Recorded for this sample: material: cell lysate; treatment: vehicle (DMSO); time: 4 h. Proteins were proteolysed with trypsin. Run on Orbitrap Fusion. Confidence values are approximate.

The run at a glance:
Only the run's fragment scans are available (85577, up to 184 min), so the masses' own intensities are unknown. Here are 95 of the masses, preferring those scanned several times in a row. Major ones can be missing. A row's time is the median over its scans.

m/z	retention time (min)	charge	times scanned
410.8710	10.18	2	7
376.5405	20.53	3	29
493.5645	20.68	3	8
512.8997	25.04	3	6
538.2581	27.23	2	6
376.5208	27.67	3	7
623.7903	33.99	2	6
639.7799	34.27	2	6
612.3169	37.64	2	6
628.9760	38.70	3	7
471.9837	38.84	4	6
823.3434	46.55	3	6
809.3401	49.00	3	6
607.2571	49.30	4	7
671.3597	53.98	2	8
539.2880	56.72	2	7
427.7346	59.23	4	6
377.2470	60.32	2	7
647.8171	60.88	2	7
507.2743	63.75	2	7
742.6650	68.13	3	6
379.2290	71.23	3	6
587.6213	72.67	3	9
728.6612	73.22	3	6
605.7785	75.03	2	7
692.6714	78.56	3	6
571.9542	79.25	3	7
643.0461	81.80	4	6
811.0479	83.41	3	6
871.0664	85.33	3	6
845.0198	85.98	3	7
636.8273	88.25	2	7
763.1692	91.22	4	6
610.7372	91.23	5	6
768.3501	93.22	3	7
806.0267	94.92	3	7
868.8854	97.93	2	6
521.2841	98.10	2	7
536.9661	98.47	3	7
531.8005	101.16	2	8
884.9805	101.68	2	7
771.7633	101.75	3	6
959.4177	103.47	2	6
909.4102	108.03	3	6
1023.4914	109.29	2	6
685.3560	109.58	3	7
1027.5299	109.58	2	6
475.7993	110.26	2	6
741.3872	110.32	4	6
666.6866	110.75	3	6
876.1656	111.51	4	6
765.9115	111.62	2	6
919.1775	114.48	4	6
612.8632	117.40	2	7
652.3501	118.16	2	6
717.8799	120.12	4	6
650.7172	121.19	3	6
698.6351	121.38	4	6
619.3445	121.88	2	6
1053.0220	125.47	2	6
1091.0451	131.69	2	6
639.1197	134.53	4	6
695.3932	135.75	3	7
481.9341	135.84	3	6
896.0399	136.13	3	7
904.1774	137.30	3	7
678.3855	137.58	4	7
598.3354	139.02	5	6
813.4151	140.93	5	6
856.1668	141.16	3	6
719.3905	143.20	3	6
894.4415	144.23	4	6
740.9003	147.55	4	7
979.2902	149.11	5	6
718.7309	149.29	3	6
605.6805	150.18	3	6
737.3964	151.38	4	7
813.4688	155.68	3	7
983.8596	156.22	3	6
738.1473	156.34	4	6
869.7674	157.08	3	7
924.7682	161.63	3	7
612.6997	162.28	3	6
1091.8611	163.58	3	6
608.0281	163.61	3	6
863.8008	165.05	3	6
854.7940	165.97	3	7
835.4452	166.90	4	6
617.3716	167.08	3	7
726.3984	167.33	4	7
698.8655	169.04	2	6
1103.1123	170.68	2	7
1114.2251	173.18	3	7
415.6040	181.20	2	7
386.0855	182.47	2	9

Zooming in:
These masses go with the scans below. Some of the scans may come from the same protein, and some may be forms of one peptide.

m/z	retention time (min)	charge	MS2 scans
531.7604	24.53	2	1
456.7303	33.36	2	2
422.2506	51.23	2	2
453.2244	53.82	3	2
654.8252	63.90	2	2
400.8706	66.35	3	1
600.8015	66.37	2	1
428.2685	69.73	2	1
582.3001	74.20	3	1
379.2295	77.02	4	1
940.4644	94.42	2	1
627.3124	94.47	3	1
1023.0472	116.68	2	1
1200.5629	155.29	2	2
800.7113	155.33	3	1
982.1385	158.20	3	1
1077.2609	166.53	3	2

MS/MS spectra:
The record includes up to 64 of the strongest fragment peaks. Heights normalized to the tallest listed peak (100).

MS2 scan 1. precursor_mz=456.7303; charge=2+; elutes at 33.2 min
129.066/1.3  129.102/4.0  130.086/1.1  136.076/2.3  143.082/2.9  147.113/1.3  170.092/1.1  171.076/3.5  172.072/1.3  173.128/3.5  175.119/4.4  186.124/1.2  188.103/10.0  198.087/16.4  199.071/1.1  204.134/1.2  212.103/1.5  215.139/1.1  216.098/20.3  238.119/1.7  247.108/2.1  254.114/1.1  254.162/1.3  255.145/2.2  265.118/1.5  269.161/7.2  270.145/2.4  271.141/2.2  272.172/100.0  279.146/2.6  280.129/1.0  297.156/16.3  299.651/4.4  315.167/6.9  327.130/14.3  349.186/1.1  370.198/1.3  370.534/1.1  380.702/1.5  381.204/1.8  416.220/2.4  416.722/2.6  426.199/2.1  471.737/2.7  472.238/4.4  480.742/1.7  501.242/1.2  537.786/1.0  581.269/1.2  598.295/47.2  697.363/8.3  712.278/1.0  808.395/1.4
Potential peptides: {"NTVPNDPR": "confident"}
Source protein: Serine hydroxymethyltransferase (glyA, A0ABV1D6K5, Enterocloster hominis)
What each peak is:
175.119: y1+
272.172: y2+
501.242: y4+
598.295: y5+
299.651: y5++
697.363: y6+
349.186: y6++
216.098: b2+
315.167: b3+
254.162: y2-H2O+
255.145: y2-NH3+
581.269: y5-NH3+
198.087: b2-H2O+
199.071: b2-NH3+
297.156: b3-H2O+
188.103: a2+
212.103: int(PN)
327.130: int(PND)
426.199: int(VPND)

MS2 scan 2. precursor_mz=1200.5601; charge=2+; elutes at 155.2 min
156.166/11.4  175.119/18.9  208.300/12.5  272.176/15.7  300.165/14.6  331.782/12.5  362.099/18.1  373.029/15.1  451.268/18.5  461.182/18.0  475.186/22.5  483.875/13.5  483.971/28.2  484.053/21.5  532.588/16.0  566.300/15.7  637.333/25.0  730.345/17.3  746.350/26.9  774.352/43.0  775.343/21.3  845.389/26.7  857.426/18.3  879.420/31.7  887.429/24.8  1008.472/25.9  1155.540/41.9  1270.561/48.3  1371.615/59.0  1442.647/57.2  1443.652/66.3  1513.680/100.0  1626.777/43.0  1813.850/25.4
Potential peptides: {"IAEC[+58.0055]IWLAATDFENQADYIR": "fairly confident"}
Source protein: Serine hydroxymethyltransferase (glyA, A0ABV1D6K5, Enterocloster hominis)
What each peak is:
175.119: y1+
451.268: y3+
566.300: y4+
637.333: y5+
879.420: y7+
1008.472: y8+
1155.540: y9+
1270.561: y10+
1371.615: y11+
1442.647: y12+
1513.680: y13+
1626.777: y14+
475.186: b4+
774.352: b6+
887.429: b7+
746.350: a6+
362.099: int(AEC[+58.0055])
461.182: int(C[+58.0055]IW)
1443.652: y12+ M+1

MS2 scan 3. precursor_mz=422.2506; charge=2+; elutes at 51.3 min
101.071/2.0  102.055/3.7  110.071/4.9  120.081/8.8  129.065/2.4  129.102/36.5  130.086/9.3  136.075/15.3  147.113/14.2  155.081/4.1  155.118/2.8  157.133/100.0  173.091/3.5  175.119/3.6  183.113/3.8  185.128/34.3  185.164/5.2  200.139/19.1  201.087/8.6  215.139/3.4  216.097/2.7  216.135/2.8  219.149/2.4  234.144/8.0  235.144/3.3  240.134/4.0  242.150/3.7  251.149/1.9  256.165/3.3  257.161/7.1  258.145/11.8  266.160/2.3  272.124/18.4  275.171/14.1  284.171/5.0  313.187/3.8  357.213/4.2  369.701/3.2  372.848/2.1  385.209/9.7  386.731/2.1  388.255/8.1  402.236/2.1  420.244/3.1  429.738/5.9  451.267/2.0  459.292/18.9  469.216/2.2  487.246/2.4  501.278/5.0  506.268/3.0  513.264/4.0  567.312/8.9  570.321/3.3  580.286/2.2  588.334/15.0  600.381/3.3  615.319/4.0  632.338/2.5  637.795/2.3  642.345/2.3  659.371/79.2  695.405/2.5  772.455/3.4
Potential peptides: {"ALAEALQK": "confident"}
Source protein: Serine hydroxymethyltransferase (glyA, A0ABV1D6K5, Enterocloster hominis)
What each peak is:
147.113: y1+
275.171: y2+
388.255: y3+
459.292: y4+
588.334: y5+
659.371: y6+
772.455: y7+
386.731: y7++
185.128: b2+
256.165: b3+
385.209: b4+
129.102: y1-H2O+
130.086: y1-NH3+
257.161: y2-H2O+
258.145: y2-NH3+
570.321: y5-H2O+
642.345: y6-NH3+
157.133: a2+
357.213: a4+
173.091: int(AE-CO)
201.087: int(AE)
242.150: int(LQ)
272.124: int(AEA)
313.187: int(ALQ)
101.071: imm Q
102.055: imm E

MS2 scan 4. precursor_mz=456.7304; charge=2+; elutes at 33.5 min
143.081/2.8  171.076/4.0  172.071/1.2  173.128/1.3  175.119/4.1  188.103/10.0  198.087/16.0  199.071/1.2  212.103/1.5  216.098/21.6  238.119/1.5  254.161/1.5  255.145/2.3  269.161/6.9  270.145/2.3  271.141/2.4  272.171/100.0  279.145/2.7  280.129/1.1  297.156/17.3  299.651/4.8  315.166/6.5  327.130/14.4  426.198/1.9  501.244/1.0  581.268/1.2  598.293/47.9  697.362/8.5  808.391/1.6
Same precursor as scan 1 and at about the same time. Recurring here: that scan's b2+, b3+, y1+, y2+, y4+, y5+, y5++ and y6+.
Potential peptides: {"NTVPNDPR": "confident"}
Source protein: Serine hydroxymethyltransferase (glyA, A0ABV1D6K5, Enterocloster hominis)
What each peak is:
175.119: y1+
272.171: y2+
501.244: y4+
598.293: y5+
299.651: y5++
697.362: y6+
216.098: b2+
315.166: b3+
254.161: y2-H2O+
255.145: y2-NH3+
581.268: y5-NH3+
198.087: b2-H2O+
199.071: b2-NH3+
297.156: b3-H2O+
188.103: a2+
212.103: int(PN)
327.130: int(PND)
426.198: int(VPND)

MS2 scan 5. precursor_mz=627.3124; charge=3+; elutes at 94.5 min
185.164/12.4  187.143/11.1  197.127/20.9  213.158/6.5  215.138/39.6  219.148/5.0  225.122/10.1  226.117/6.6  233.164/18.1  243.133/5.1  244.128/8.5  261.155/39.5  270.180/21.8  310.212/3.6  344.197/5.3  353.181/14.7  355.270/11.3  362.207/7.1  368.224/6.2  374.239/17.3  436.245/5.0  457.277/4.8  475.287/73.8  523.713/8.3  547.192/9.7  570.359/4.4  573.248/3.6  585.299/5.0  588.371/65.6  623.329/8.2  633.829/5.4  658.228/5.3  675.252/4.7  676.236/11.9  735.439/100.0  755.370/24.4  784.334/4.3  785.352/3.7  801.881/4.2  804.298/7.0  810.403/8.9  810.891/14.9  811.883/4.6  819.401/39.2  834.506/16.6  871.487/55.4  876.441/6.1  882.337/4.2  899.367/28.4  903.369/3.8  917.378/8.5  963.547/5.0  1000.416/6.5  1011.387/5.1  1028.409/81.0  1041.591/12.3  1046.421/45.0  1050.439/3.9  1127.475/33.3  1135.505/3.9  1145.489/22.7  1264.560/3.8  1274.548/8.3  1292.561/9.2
Potential peptides: {"ELQNRC[+58.0055]DEVFITLNK": "fairly confident"}
Source protein: Serine hydroxymethyltransferase (glyA, A0ABV1D6K5, Enterocloster hominis)
What each peak is:
261.155: y2+
374.239: y3+
475.287: y4+
588.371: y5+
735.439: y6+
368.224: y6++
834.506: y7+
963.547: y8+
755.370: y12++
819.401: y13++
243.133: b2+
917.378: b7+
1046.421: b8+
523.713: b8++
1145.489: b9+
573.248: b9++
1292.561: b10+
244.128: y2-NH3+
457.277: y4-H2O+
570.359: y5-H2O+
810.891: y13-NH3++
225.122: b2-H2O+
353.181: b3-H2O+
623.329: b5-H2O+
784.334: b6-H2O+
899.367: b7-H2O+
1028.409: b8-H2O+
1127.475: b9-H2O+
1274.548: b10-H2O+
801.881: b13-NH3++
215.138: a2+
1264.560: a10+
344.197: int(FIT-H2O)
362.207: int(FIT)
547.192: int(NRC[+58.0055]D)

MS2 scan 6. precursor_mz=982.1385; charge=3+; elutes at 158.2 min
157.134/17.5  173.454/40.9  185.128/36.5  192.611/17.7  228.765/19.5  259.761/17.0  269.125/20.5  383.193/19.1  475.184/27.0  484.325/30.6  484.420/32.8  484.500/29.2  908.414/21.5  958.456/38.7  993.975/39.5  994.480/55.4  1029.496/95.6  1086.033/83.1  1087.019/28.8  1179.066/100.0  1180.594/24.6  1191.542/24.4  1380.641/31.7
Potential peptides: {"IAEC[+58.0055]IWLAATDFENQADYIRSEVTK": "fairly confident"}
Source protein: Serine hydroxymethyltransferase (glyA, A0ABV1D6K5, Enterocloster hominis)
What each peak is:
993.975: y17++
1086.033: y19++
1179.066: y20++
1380.641: y23++
185.128: b2+
475.184: b4+
958.456: b8+
1029.496: b9+
1191.542: b20++
157.134: a2+
994.480: y17++ M+1

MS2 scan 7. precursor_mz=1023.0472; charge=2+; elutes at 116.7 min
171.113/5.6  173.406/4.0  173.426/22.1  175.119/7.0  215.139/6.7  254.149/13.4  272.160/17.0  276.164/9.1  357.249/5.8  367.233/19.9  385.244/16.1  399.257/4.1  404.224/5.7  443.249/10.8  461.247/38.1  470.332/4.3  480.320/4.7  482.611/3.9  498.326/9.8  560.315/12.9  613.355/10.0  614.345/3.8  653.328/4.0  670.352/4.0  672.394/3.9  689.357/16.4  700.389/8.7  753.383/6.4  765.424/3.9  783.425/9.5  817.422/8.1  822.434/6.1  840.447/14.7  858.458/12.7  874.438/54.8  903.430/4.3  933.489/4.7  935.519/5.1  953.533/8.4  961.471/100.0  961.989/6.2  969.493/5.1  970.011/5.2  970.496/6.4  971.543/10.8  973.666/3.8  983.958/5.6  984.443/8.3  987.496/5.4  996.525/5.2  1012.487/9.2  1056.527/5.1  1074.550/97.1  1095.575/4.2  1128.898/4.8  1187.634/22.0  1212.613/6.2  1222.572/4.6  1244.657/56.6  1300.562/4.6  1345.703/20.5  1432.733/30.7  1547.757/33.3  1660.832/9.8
Potential peptides: {"AVTLLDSTGILSGQEVGQTR": "confident"}
Source protein: Zn-dependent membrane protease YugP (ABID13_005259, A0ABV2G691, Enterocloster citroniae)
What each peak is:
175.119: y1+
276.164: y2+
404.224: y3+
461.247: y4+
560.315: y5+
689.357: y6+
817.422: y7+
874.438: y8+
961.471: y9+
1074.550: y10+
1187.634: y11+
1244.657: y12+
1345.703: y13+
1432.733: y14+
1547.757: y15+
1660.832: y16+
171.113: b2+
272.160: b3+
385.244: b4+
498.326: b5+
613.355: b6+
700.389: b7+
858.458: b9+
971.543: b10+
254.149: b3-H2O+
367.233: b4-H2O+
480.320: b5-H2O+
783.425: b8-H2O+
840.447: b9-H2O+
953.533: b10-H2O+
357.249: a4+
470.332: a5+
672.394: a7+
215.139: int(TL)
443.249: int(TLLD)

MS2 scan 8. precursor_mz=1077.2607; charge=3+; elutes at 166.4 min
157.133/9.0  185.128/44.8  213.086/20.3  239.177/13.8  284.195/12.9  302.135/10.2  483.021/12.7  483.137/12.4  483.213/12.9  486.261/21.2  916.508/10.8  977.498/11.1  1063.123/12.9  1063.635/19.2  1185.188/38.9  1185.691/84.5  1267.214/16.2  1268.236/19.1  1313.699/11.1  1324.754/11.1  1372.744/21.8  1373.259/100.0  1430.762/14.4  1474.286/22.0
Potential peptides: {"LAVSDPDYPFPLLDLSYIKEEPLLLLQK": "tentative"}
Source protein: LysR substrate binding domain protein (CLOSTASPAR_05610, C0D8L1, [Clostridium] asparagiforme), if the peptide is right
What each peak is:
1063.123: y18++
1185.188: y20++
1372.744: y23++
185.128: b2+
284.195: b3+
486.261: b5+
157.133: a2+
302.135: int(VSD)
1185.691: y20++ M+1

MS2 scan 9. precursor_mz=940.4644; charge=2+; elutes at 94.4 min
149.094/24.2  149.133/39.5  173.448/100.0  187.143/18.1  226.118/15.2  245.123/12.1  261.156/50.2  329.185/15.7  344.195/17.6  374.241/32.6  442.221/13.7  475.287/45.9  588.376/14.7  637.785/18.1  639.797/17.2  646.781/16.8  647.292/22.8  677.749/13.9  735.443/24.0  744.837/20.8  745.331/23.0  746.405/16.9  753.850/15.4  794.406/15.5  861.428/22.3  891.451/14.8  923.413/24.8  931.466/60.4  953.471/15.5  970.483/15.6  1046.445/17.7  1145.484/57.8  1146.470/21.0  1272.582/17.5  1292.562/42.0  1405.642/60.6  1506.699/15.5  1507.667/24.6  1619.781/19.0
The same neutral mass as scan 5, in a different charge state and at about the same time. The peaks in common include scan 5's b9+, b10+, y2+, y3+, y4+, y5+ and y6+.
Potential peptides: {"ELQNRC[+58.0055]DEVFITLNK": "fairly confident"}
Source protein: Serine hydroxymethyltransferase (glyA, A0ABV1D6K5, Enterocloster hominis)
What each peak is:
261.156: y2+
374.241: y3+
475.287: y4+
588.376: y5+
735.443: y6+
1145.484: b9+
1292.562: b10+
646.781: b10++
1405.642: b11+
1506.699: b12+
753.850: b12++
1619.781: b13+
637.785: b10-H2O++
744.837: b12-H2O++
745.331: b12-NH3++
931.466: p-H2O++
329.185: int(TLN)

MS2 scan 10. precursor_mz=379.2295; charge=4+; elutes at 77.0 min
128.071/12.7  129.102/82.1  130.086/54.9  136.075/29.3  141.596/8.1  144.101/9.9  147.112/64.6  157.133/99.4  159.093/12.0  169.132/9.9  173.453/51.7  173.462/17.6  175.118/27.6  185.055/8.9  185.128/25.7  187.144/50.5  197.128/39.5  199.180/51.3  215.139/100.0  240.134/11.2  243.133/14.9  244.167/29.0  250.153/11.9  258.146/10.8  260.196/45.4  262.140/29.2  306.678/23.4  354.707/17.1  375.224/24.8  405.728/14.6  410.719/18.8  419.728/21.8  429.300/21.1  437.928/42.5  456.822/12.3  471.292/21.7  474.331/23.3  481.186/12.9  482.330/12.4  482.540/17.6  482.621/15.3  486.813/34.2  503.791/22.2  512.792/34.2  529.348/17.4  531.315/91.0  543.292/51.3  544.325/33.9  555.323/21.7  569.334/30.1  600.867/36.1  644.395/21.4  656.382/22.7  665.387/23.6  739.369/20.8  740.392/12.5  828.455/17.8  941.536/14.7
Potential peptides: {"ALELDDRKVTILK": "confident"}
Source protein: Heat-inducible transcription repressor HrcA (hrcA, C0D4R7, [Clostridium] asparagiforme)
What each peak is:
147.112: y1+
260.196: y2+
187.144: y3++
474.331: y4+
429.300: y7++
486.813: y8++
544.325: y9++
600.867: y10++
665.387: y11++
185.128: b2+
129.102: y1-H2O+
130.086: y1-NH3+
656.382: y11-H2O++
157.133: a2+

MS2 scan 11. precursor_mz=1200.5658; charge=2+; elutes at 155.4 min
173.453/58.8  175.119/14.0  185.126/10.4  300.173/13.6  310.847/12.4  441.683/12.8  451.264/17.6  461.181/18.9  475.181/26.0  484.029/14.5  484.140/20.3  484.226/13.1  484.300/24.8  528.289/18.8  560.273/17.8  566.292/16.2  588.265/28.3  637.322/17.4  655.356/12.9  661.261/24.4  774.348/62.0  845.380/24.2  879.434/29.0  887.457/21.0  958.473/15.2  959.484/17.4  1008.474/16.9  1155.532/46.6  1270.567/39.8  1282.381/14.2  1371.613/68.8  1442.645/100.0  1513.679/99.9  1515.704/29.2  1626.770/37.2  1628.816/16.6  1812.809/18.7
The same precursor as scan 2 and at about the same time. Recurring here: that scan's y7+, y8+, y9+, y10+, y11+, y12+, y13+ and y14+.
Potential peptides: {"IAEC[+58.0055]IWLAATDFENQADYIR": "fairly confident"}
Source protein: Serine hydroxymethyltransferase (glyA, A0ABV1D6K5, Enterocloster hominis)
What each peak is:
175.119: y1+
451.264: y3+
566.292: y4+
637.322: y5+
879.434: y7+
1008.474: y8+
1155.532: y9+
1270.567: y10+
1371.613: y11+
1442.645: y12+
1513.679: y13+
1626.770: y14+
185.126: b2+
475.181: b4+
588.265: b5+
774.348: b6+
958.473: b8+
560.273: a5+
461.181: int(C[+58.0055]IW)
959.484: b8+ M+1

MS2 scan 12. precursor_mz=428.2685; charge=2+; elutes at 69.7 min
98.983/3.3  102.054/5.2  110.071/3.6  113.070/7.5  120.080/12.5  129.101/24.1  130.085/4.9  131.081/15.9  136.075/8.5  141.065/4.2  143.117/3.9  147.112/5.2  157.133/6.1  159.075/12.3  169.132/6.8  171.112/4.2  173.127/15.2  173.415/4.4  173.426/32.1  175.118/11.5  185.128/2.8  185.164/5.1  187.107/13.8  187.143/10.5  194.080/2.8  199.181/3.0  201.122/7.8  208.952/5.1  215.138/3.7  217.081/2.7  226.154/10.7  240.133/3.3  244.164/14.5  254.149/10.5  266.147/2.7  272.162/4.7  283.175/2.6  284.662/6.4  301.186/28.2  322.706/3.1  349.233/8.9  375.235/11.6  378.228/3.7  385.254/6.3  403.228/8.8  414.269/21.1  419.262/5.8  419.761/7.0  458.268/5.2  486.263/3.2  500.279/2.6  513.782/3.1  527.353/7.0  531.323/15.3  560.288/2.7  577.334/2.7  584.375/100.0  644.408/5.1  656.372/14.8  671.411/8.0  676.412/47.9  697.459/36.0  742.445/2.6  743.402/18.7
Potential peptides: {"GTIGIIGPK": "confident"}
Source protein: Heat-inducible transcription repressor HrcA (hrcA, C0D4R7, [Clostridium] asparagiforme)
What each peak is:
147.112: y1+
244.164: y2+
301.186: y3+
414.269: y4+
527.353: y5+
584.375: y6+
697.459: y7+
349.233: y7++
159.075: b2+
272.162: b3+
129.101: y1-H2O+
130.085: y1-NH3+
226.154: y2-H2O+
283.175: y3-H2O+
141.065: b2-H2O+
254.149: b3-H2O+
131.081: a2+
419.262: p-H2O++
143.117: int(IG-CO)
171.112: int(IG)
187.143: int(TI-CO)
215.138: int(TI)
Probably co-isolated: ISGVDLPR (2+), giving y1+ 175.118, b2+ 201.122, y3+ 385.254, y4+ 500.279, y6+ 656.372, y7+ 743.402

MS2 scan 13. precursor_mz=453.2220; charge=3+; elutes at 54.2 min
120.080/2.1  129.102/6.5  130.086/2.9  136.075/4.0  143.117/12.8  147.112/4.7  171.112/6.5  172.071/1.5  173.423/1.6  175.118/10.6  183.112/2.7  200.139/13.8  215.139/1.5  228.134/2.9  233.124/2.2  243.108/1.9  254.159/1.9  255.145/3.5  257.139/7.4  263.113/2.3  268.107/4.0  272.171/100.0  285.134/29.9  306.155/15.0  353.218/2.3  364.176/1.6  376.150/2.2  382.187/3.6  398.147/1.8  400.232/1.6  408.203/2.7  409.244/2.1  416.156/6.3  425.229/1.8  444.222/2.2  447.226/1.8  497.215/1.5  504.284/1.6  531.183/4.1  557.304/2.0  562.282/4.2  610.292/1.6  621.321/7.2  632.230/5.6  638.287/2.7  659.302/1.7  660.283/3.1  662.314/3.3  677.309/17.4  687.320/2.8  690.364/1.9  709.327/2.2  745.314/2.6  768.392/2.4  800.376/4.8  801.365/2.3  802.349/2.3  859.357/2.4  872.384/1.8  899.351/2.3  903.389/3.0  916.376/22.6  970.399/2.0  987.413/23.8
Potential peptides: {"VAGNLTDHYDPR": "confident"}
Source protein: Zn-dependent membrane protease YugP (ABID13_005259, A0ABV2G691, Enterocloster citroniae)
What each peak is:
175.118: y1+
272.171: y2+
687.320: y5+
802.349: y6+
903.389: y7+
171.112: b2+
228.134: b3+
254.159: y2-H2O+
255.145: y2-NH3+
143.117: a2+
200.139: a3+
172.071: int(GN)
215.139: int(LT)
243.108: int(AGN)
376.150: int(YDP)
416.156: int(DHY)
531.183: int(DHYD)
136.075: imm Y

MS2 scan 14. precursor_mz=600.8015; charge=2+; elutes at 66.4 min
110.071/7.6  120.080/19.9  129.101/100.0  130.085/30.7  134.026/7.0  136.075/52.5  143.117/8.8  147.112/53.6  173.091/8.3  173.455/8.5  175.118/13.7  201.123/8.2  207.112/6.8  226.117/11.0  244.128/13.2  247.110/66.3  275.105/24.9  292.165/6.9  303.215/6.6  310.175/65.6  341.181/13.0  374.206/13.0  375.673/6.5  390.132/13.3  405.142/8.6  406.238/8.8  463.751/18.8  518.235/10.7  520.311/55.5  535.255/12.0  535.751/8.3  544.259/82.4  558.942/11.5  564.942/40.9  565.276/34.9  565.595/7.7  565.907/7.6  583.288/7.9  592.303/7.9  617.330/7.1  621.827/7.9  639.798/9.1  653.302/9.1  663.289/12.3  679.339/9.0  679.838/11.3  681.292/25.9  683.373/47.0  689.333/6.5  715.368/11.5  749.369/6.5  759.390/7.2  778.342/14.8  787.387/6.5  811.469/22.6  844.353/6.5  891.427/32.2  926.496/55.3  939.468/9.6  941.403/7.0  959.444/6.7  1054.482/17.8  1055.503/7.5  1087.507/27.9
Potential peptides: {"LC[+58.0055]DKYPIYK": "fairly confident"}
Source protein: Serine hydroxymethyltransferase (glyA, A0ABV1D6K5, Enterocloster hominis)
What each peak is:
147.112: y1+
310.175: y2+
520.311: y4+
683.373: y5+
811.469: y6+
406.238: y6++
926.496: y7+
463.751: y7++
1087.507: y8+
544.259: y8++
275.105: b2+
390.132: b3+
681.292: b5+
778.342: b6+
891.427: b7+
1054.482: b8+
129.101: y1-H2O+
130.085: y1-NH3+
292.165: y2-H2O+
535.255: y8-H2O++
535.751: y8-NH3++
247.110: a2+
244.128: int(DK)
374.206: int(YPI)
405.142: int(C[+58.0055]DK)
136.075: imm Y

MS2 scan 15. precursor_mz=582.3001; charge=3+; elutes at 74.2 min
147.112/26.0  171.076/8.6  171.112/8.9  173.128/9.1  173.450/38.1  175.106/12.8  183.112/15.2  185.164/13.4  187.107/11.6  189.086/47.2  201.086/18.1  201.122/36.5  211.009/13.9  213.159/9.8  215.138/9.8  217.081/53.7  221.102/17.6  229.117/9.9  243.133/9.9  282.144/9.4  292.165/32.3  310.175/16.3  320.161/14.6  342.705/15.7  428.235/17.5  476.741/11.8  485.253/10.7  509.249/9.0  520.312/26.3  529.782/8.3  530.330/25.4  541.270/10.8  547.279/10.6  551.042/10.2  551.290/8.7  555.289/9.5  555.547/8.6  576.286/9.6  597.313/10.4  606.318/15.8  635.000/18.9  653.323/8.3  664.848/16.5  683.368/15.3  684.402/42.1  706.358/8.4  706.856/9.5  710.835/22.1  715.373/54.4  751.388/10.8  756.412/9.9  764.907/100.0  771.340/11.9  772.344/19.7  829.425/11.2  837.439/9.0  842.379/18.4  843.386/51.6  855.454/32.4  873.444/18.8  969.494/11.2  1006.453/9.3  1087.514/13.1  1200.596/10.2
Against scan 14, the neutral mass is about 544.29 Da heavier. The peaks in common include scan 14's y1+, y2+, y4+, y5+ and y8+.
Potential peptides: {"SEVTKLC[+58.0055]DKYPIYK": "fairly confident"}
Source protein: Serine hydroxymethyltransferase (glyA, A0ABV1D6K5, Enterocloster hominis)
What each peak is:
147.112: y1+
310.175: y2+
520.312: y4+
683.368: y5+
1087.514: y8+
1200.596: y9+
664.848: y10++
715.373: y11++
764.907: y12++
829.425: y13++
217.081: b2+
292.165: y2-H2O+
706.856: y11-NH3++
189.086: a2+

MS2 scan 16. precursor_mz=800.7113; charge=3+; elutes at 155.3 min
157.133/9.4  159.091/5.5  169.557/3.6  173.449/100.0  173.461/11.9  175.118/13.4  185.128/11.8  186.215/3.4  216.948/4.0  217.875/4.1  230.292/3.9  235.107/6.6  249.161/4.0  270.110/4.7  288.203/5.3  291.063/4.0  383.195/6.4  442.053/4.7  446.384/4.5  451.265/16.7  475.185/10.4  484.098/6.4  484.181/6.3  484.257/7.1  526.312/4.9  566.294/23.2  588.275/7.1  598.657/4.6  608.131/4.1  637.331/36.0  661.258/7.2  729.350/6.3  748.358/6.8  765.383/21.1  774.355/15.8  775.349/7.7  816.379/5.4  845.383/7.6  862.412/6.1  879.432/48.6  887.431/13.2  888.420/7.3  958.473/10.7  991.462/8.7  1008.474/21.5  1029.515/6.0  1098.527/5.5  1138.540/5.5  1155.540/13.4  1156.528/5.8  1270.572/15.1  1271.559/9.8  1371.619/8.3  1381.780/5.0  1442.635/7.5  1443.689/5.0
Same neutral mass as scan 11, in a different charge state and at about the same time. Recurring here: that scan's y4+, y5+, y7+, y8+, y9+, y10+, y11+ and y12+.
Potential peptides: {"IAEC[+58.0055]IWLAATDFENQADYIR": "fairly confident"}
Source protein: Serine hydroxymethyltransferase (glyA, A0ABV1D6K5, Enterocloster hominis)
What each peak is:
175.118: y1+
288.203: y2+
451.265: y3+
566.294: y4+
637.331: y5+
765.383: y6+
383.195: y6++
879.432: y7+
1008.474: y8+
1155.540: y9+
1270.572: y10+
1371.619: y11+
1442.635: y12+
185.128: b2+
475.185: b4+
588.275: b5+
774.355: b6+
887.431: b7+
958.473: b8+
1029.515: b9+
748.358: y6-NH3+
862.412: y7-NH3+
991.462: y8-NH3+
157.133: a2+
291.063: int(EC[+58.0055])
159.091: imm W

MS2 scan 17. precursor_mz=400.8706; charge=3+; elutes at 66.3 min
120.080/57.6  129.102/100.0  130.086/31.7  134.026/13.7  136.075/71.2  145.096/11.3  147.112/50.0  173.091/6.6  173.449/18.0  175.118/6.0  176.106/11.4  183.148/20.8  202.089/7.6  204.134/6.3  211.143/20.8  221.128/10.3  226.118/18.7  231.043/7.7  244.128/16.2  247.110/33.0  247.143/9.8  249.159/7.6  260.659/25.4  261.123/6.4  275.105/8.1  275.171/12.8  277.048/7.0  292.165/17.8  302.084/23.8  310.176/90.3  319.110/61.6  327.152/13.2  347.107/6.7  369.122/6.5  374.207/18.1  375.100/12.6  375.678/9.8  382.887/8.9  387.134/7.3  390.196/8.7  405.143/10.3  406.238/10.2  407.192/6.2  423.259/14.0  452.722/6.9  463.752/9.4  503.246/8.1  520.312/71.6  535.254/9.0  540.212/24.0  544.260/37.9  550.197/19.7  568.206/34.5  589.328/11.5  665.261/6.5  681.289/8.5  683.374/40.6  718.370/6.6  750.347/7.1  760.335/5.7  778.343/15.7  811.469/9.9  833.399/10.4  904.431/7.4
The same neutral mass as scan 14, in a different charge state and at about the same time. The peaks in common include scan 14's y1+, y2+, y4+, y5+, y6+, y6++, y7++ and y8++.
Potential peptides: {"LC[+58.0055]DKYPIYK": "fairly confident"}
Source protein: Serine hydroxymethyltransferase (glyA, A0ABV1D6K5, Enterocloster hominis)
What each peak is:
147.112: y1+
310.176: y2+
423.259: y3+
520.312: y4+
260.659: y4++
683.374: y5+
811.469: y6+
406.238: y6++
463.752: y7++
544.260: y8++
275.105: b2+
681.289: b5+
778.343: b6+
129.102: y1-H2O+
130.086: y1-NH3+
292.165: y2-H2O+
535.254: y8-H2O++
760.335: b6-H2O+
247.110: a2+
750.347: a6+
183.148: int(PI-CO)
211.143: int(PI)
244.128: int(DK)
261.123: int(YP)
277.048: int(C[+58.0055]D)
374.207: int(YPI)
405.143: int(C[+58.0055]DK)
407.192: int(DKY)
568.206: int(C[+58.0055]DKY)
136.075: imm Y

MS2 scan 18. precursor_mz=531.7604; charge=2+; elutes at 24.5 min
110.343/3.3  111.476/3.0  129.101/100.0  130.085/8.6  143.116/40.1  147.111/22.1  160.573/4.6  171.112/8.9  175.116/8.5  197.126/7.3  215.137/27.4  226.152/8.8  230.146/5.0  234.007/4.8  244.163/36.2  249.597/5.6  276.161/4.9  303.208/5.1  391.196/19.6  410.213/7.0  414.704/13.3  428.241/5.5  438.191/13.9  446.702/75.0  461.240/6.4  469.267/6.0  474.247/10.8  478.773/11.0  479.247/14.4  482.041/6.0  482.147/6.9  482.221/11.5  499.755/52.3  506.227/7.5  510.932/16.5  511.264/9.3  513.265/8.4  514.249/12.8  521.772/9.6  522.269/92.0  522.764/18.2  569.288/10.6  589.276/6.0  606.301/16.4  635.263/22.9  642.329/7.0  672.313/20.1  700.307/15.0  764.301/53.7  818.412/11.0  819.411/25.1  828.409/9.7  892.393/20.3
Potential peptides: {"GLKEEDM(+15.99)PK": "confident"}
Source protein: Serine hydroxymethyltransferase (glyA, A0ABV1D6K5, Enterocloster hominis)
What each peak is:
147.111: y1+
244.163: y2+
391.196: y3+
635.263: y5+
764.301: y6+
892.393: y7+
446.702: y7++
171.112: b2+
428.241: b4+
672.313: b6+
129.101: y1-H2O+
130.085: y1-NH3+
226.152: y2-H2O+
700.307: y6-CH4SO+
414.704: y7-CH4SO++
438.191: y7-NH3++
143.116: a2+
499.755: p-CH4SO++

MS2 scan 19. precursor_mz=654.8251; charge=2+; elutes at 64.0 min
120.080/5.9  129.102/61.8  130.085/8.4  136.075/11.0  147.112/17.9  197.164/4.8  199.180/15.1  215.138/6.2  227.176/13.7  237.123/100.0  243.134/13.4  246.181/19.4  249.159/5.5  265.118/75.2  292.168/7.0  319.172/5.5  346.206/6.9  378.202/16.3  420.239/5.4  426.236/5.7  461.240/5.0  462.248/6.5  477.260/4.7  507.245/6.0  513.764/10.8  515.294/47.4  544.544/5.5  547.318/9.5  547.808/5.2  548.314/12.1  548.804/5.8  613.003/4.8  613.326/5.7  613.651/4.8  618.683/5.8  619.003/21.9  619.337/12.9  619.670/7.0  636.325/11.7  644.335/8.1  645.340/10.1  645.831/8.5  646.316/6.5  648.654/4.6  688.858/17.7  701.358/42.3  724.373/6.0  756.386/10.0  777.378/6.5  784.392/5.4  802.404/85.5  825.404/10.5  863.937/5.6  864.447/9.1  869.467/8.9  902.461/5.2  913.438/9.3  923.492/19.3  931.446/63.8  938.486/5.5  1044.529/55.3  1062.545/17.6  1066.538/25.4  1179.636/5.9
Potential peptides: {"TYLETGEPVGSR": "confident"}
Source protein: Heat-inducible transcription repressor HrcA (hrcA, C0D4R7, [Clostridium] asparagiforme)
What each peak is:
319.172: y3+
515.294: y5+
644.335: y6+
701.358: y7+
802.404: y8+
931.446: y9+
1044.529: y10+
265.118: b2+
378.202: b3+
507.245: b4+
784.392: y8-H2O+
913.438: y9-H2O+
513.764: y10-H2O++
237.123: a2+
646.316: p-NH3++
215.138: int(LE-CO)
243.134: int(LE)
136.075: imm Y

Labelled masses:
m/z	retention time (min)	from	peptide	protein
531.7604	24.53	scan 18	GLKEEDM(+15.99)PK	glyA
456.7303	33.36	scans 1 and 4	NTVPNDPR	glyA
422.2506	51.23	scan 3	ALAEALQK	glyA
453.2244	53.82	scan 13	VAGNLTDHYDPR	Zn-dependent membrane protease YugP (A0ABV2G691)
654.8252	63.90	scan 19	TYLETGEPVGSR	hrcA
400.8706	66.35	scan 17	LC[+58.0055]DKYPIYK	glyA
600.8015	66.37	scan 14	LC[+58.0055]DKYPIYK	glyA
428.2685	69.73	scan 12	GTIGIIGPK	hrcA
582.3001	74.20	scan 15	SEVTKLC[+58.0055]DKYPIYK	glyA
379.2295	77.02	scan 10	ALELDDRKVTILK	hrcA
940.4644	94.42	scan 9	ELQNRC[+58.0055]DEVFITLNK	glyA
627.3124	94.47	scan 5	ELQNRC[+58.0055]DEVFITLNK	glyA
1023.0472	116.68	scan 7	AVTLLDSTGILSGQEVGQTR	Zn-dependent membrane protease YugP (A0ABV2G691)
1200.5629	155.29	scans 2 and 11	IAEC[+58.0055]IWLAATDFENQADYIR	glyA
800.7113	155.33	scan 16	IAEC[+58.0055]IWLAATDFENQADYIR	glyA
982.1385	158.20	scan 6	IAEC[+58.0055]IWLAATDFENQADYIRSEVTK	glyA
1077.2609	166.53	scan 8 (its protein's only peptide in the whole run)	LAVSDPDYPFPLLDLSYIKEEPLLLLQK (uncertain)	LysR substrate binding domain protein (C0D8L1), if the peptide is right (rests on one peptide)

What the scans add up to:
- Scans 1, 2, 3, 4, 5, 6, 9, 11, 14, 15, 16, 17 and 18: 8 peptides of Serine hydroxymethyltransferase (glyA, A0ABV1D6K5, Enterocloster hominis). These scans cover residues 297-304, 332-354 and 373-415 of its 415 residues.
- Scans 7 and 13: 2 peptides of Zn-dependent membrane protease YugP (ABID13_005259, A0ABV2G691, Enterocloster citroniae). These scans cover residues 67-78 and 180-199 of its 233 residues.
- Scans 10, 12 and 19: 3 peptides of Heat-inducible transcription repressor HrcA (hrcA, C0D4R7, [Clostridium] asparagiforme). These scans cover residues 2-14, 19-30 and 313-321 of its 348 residues.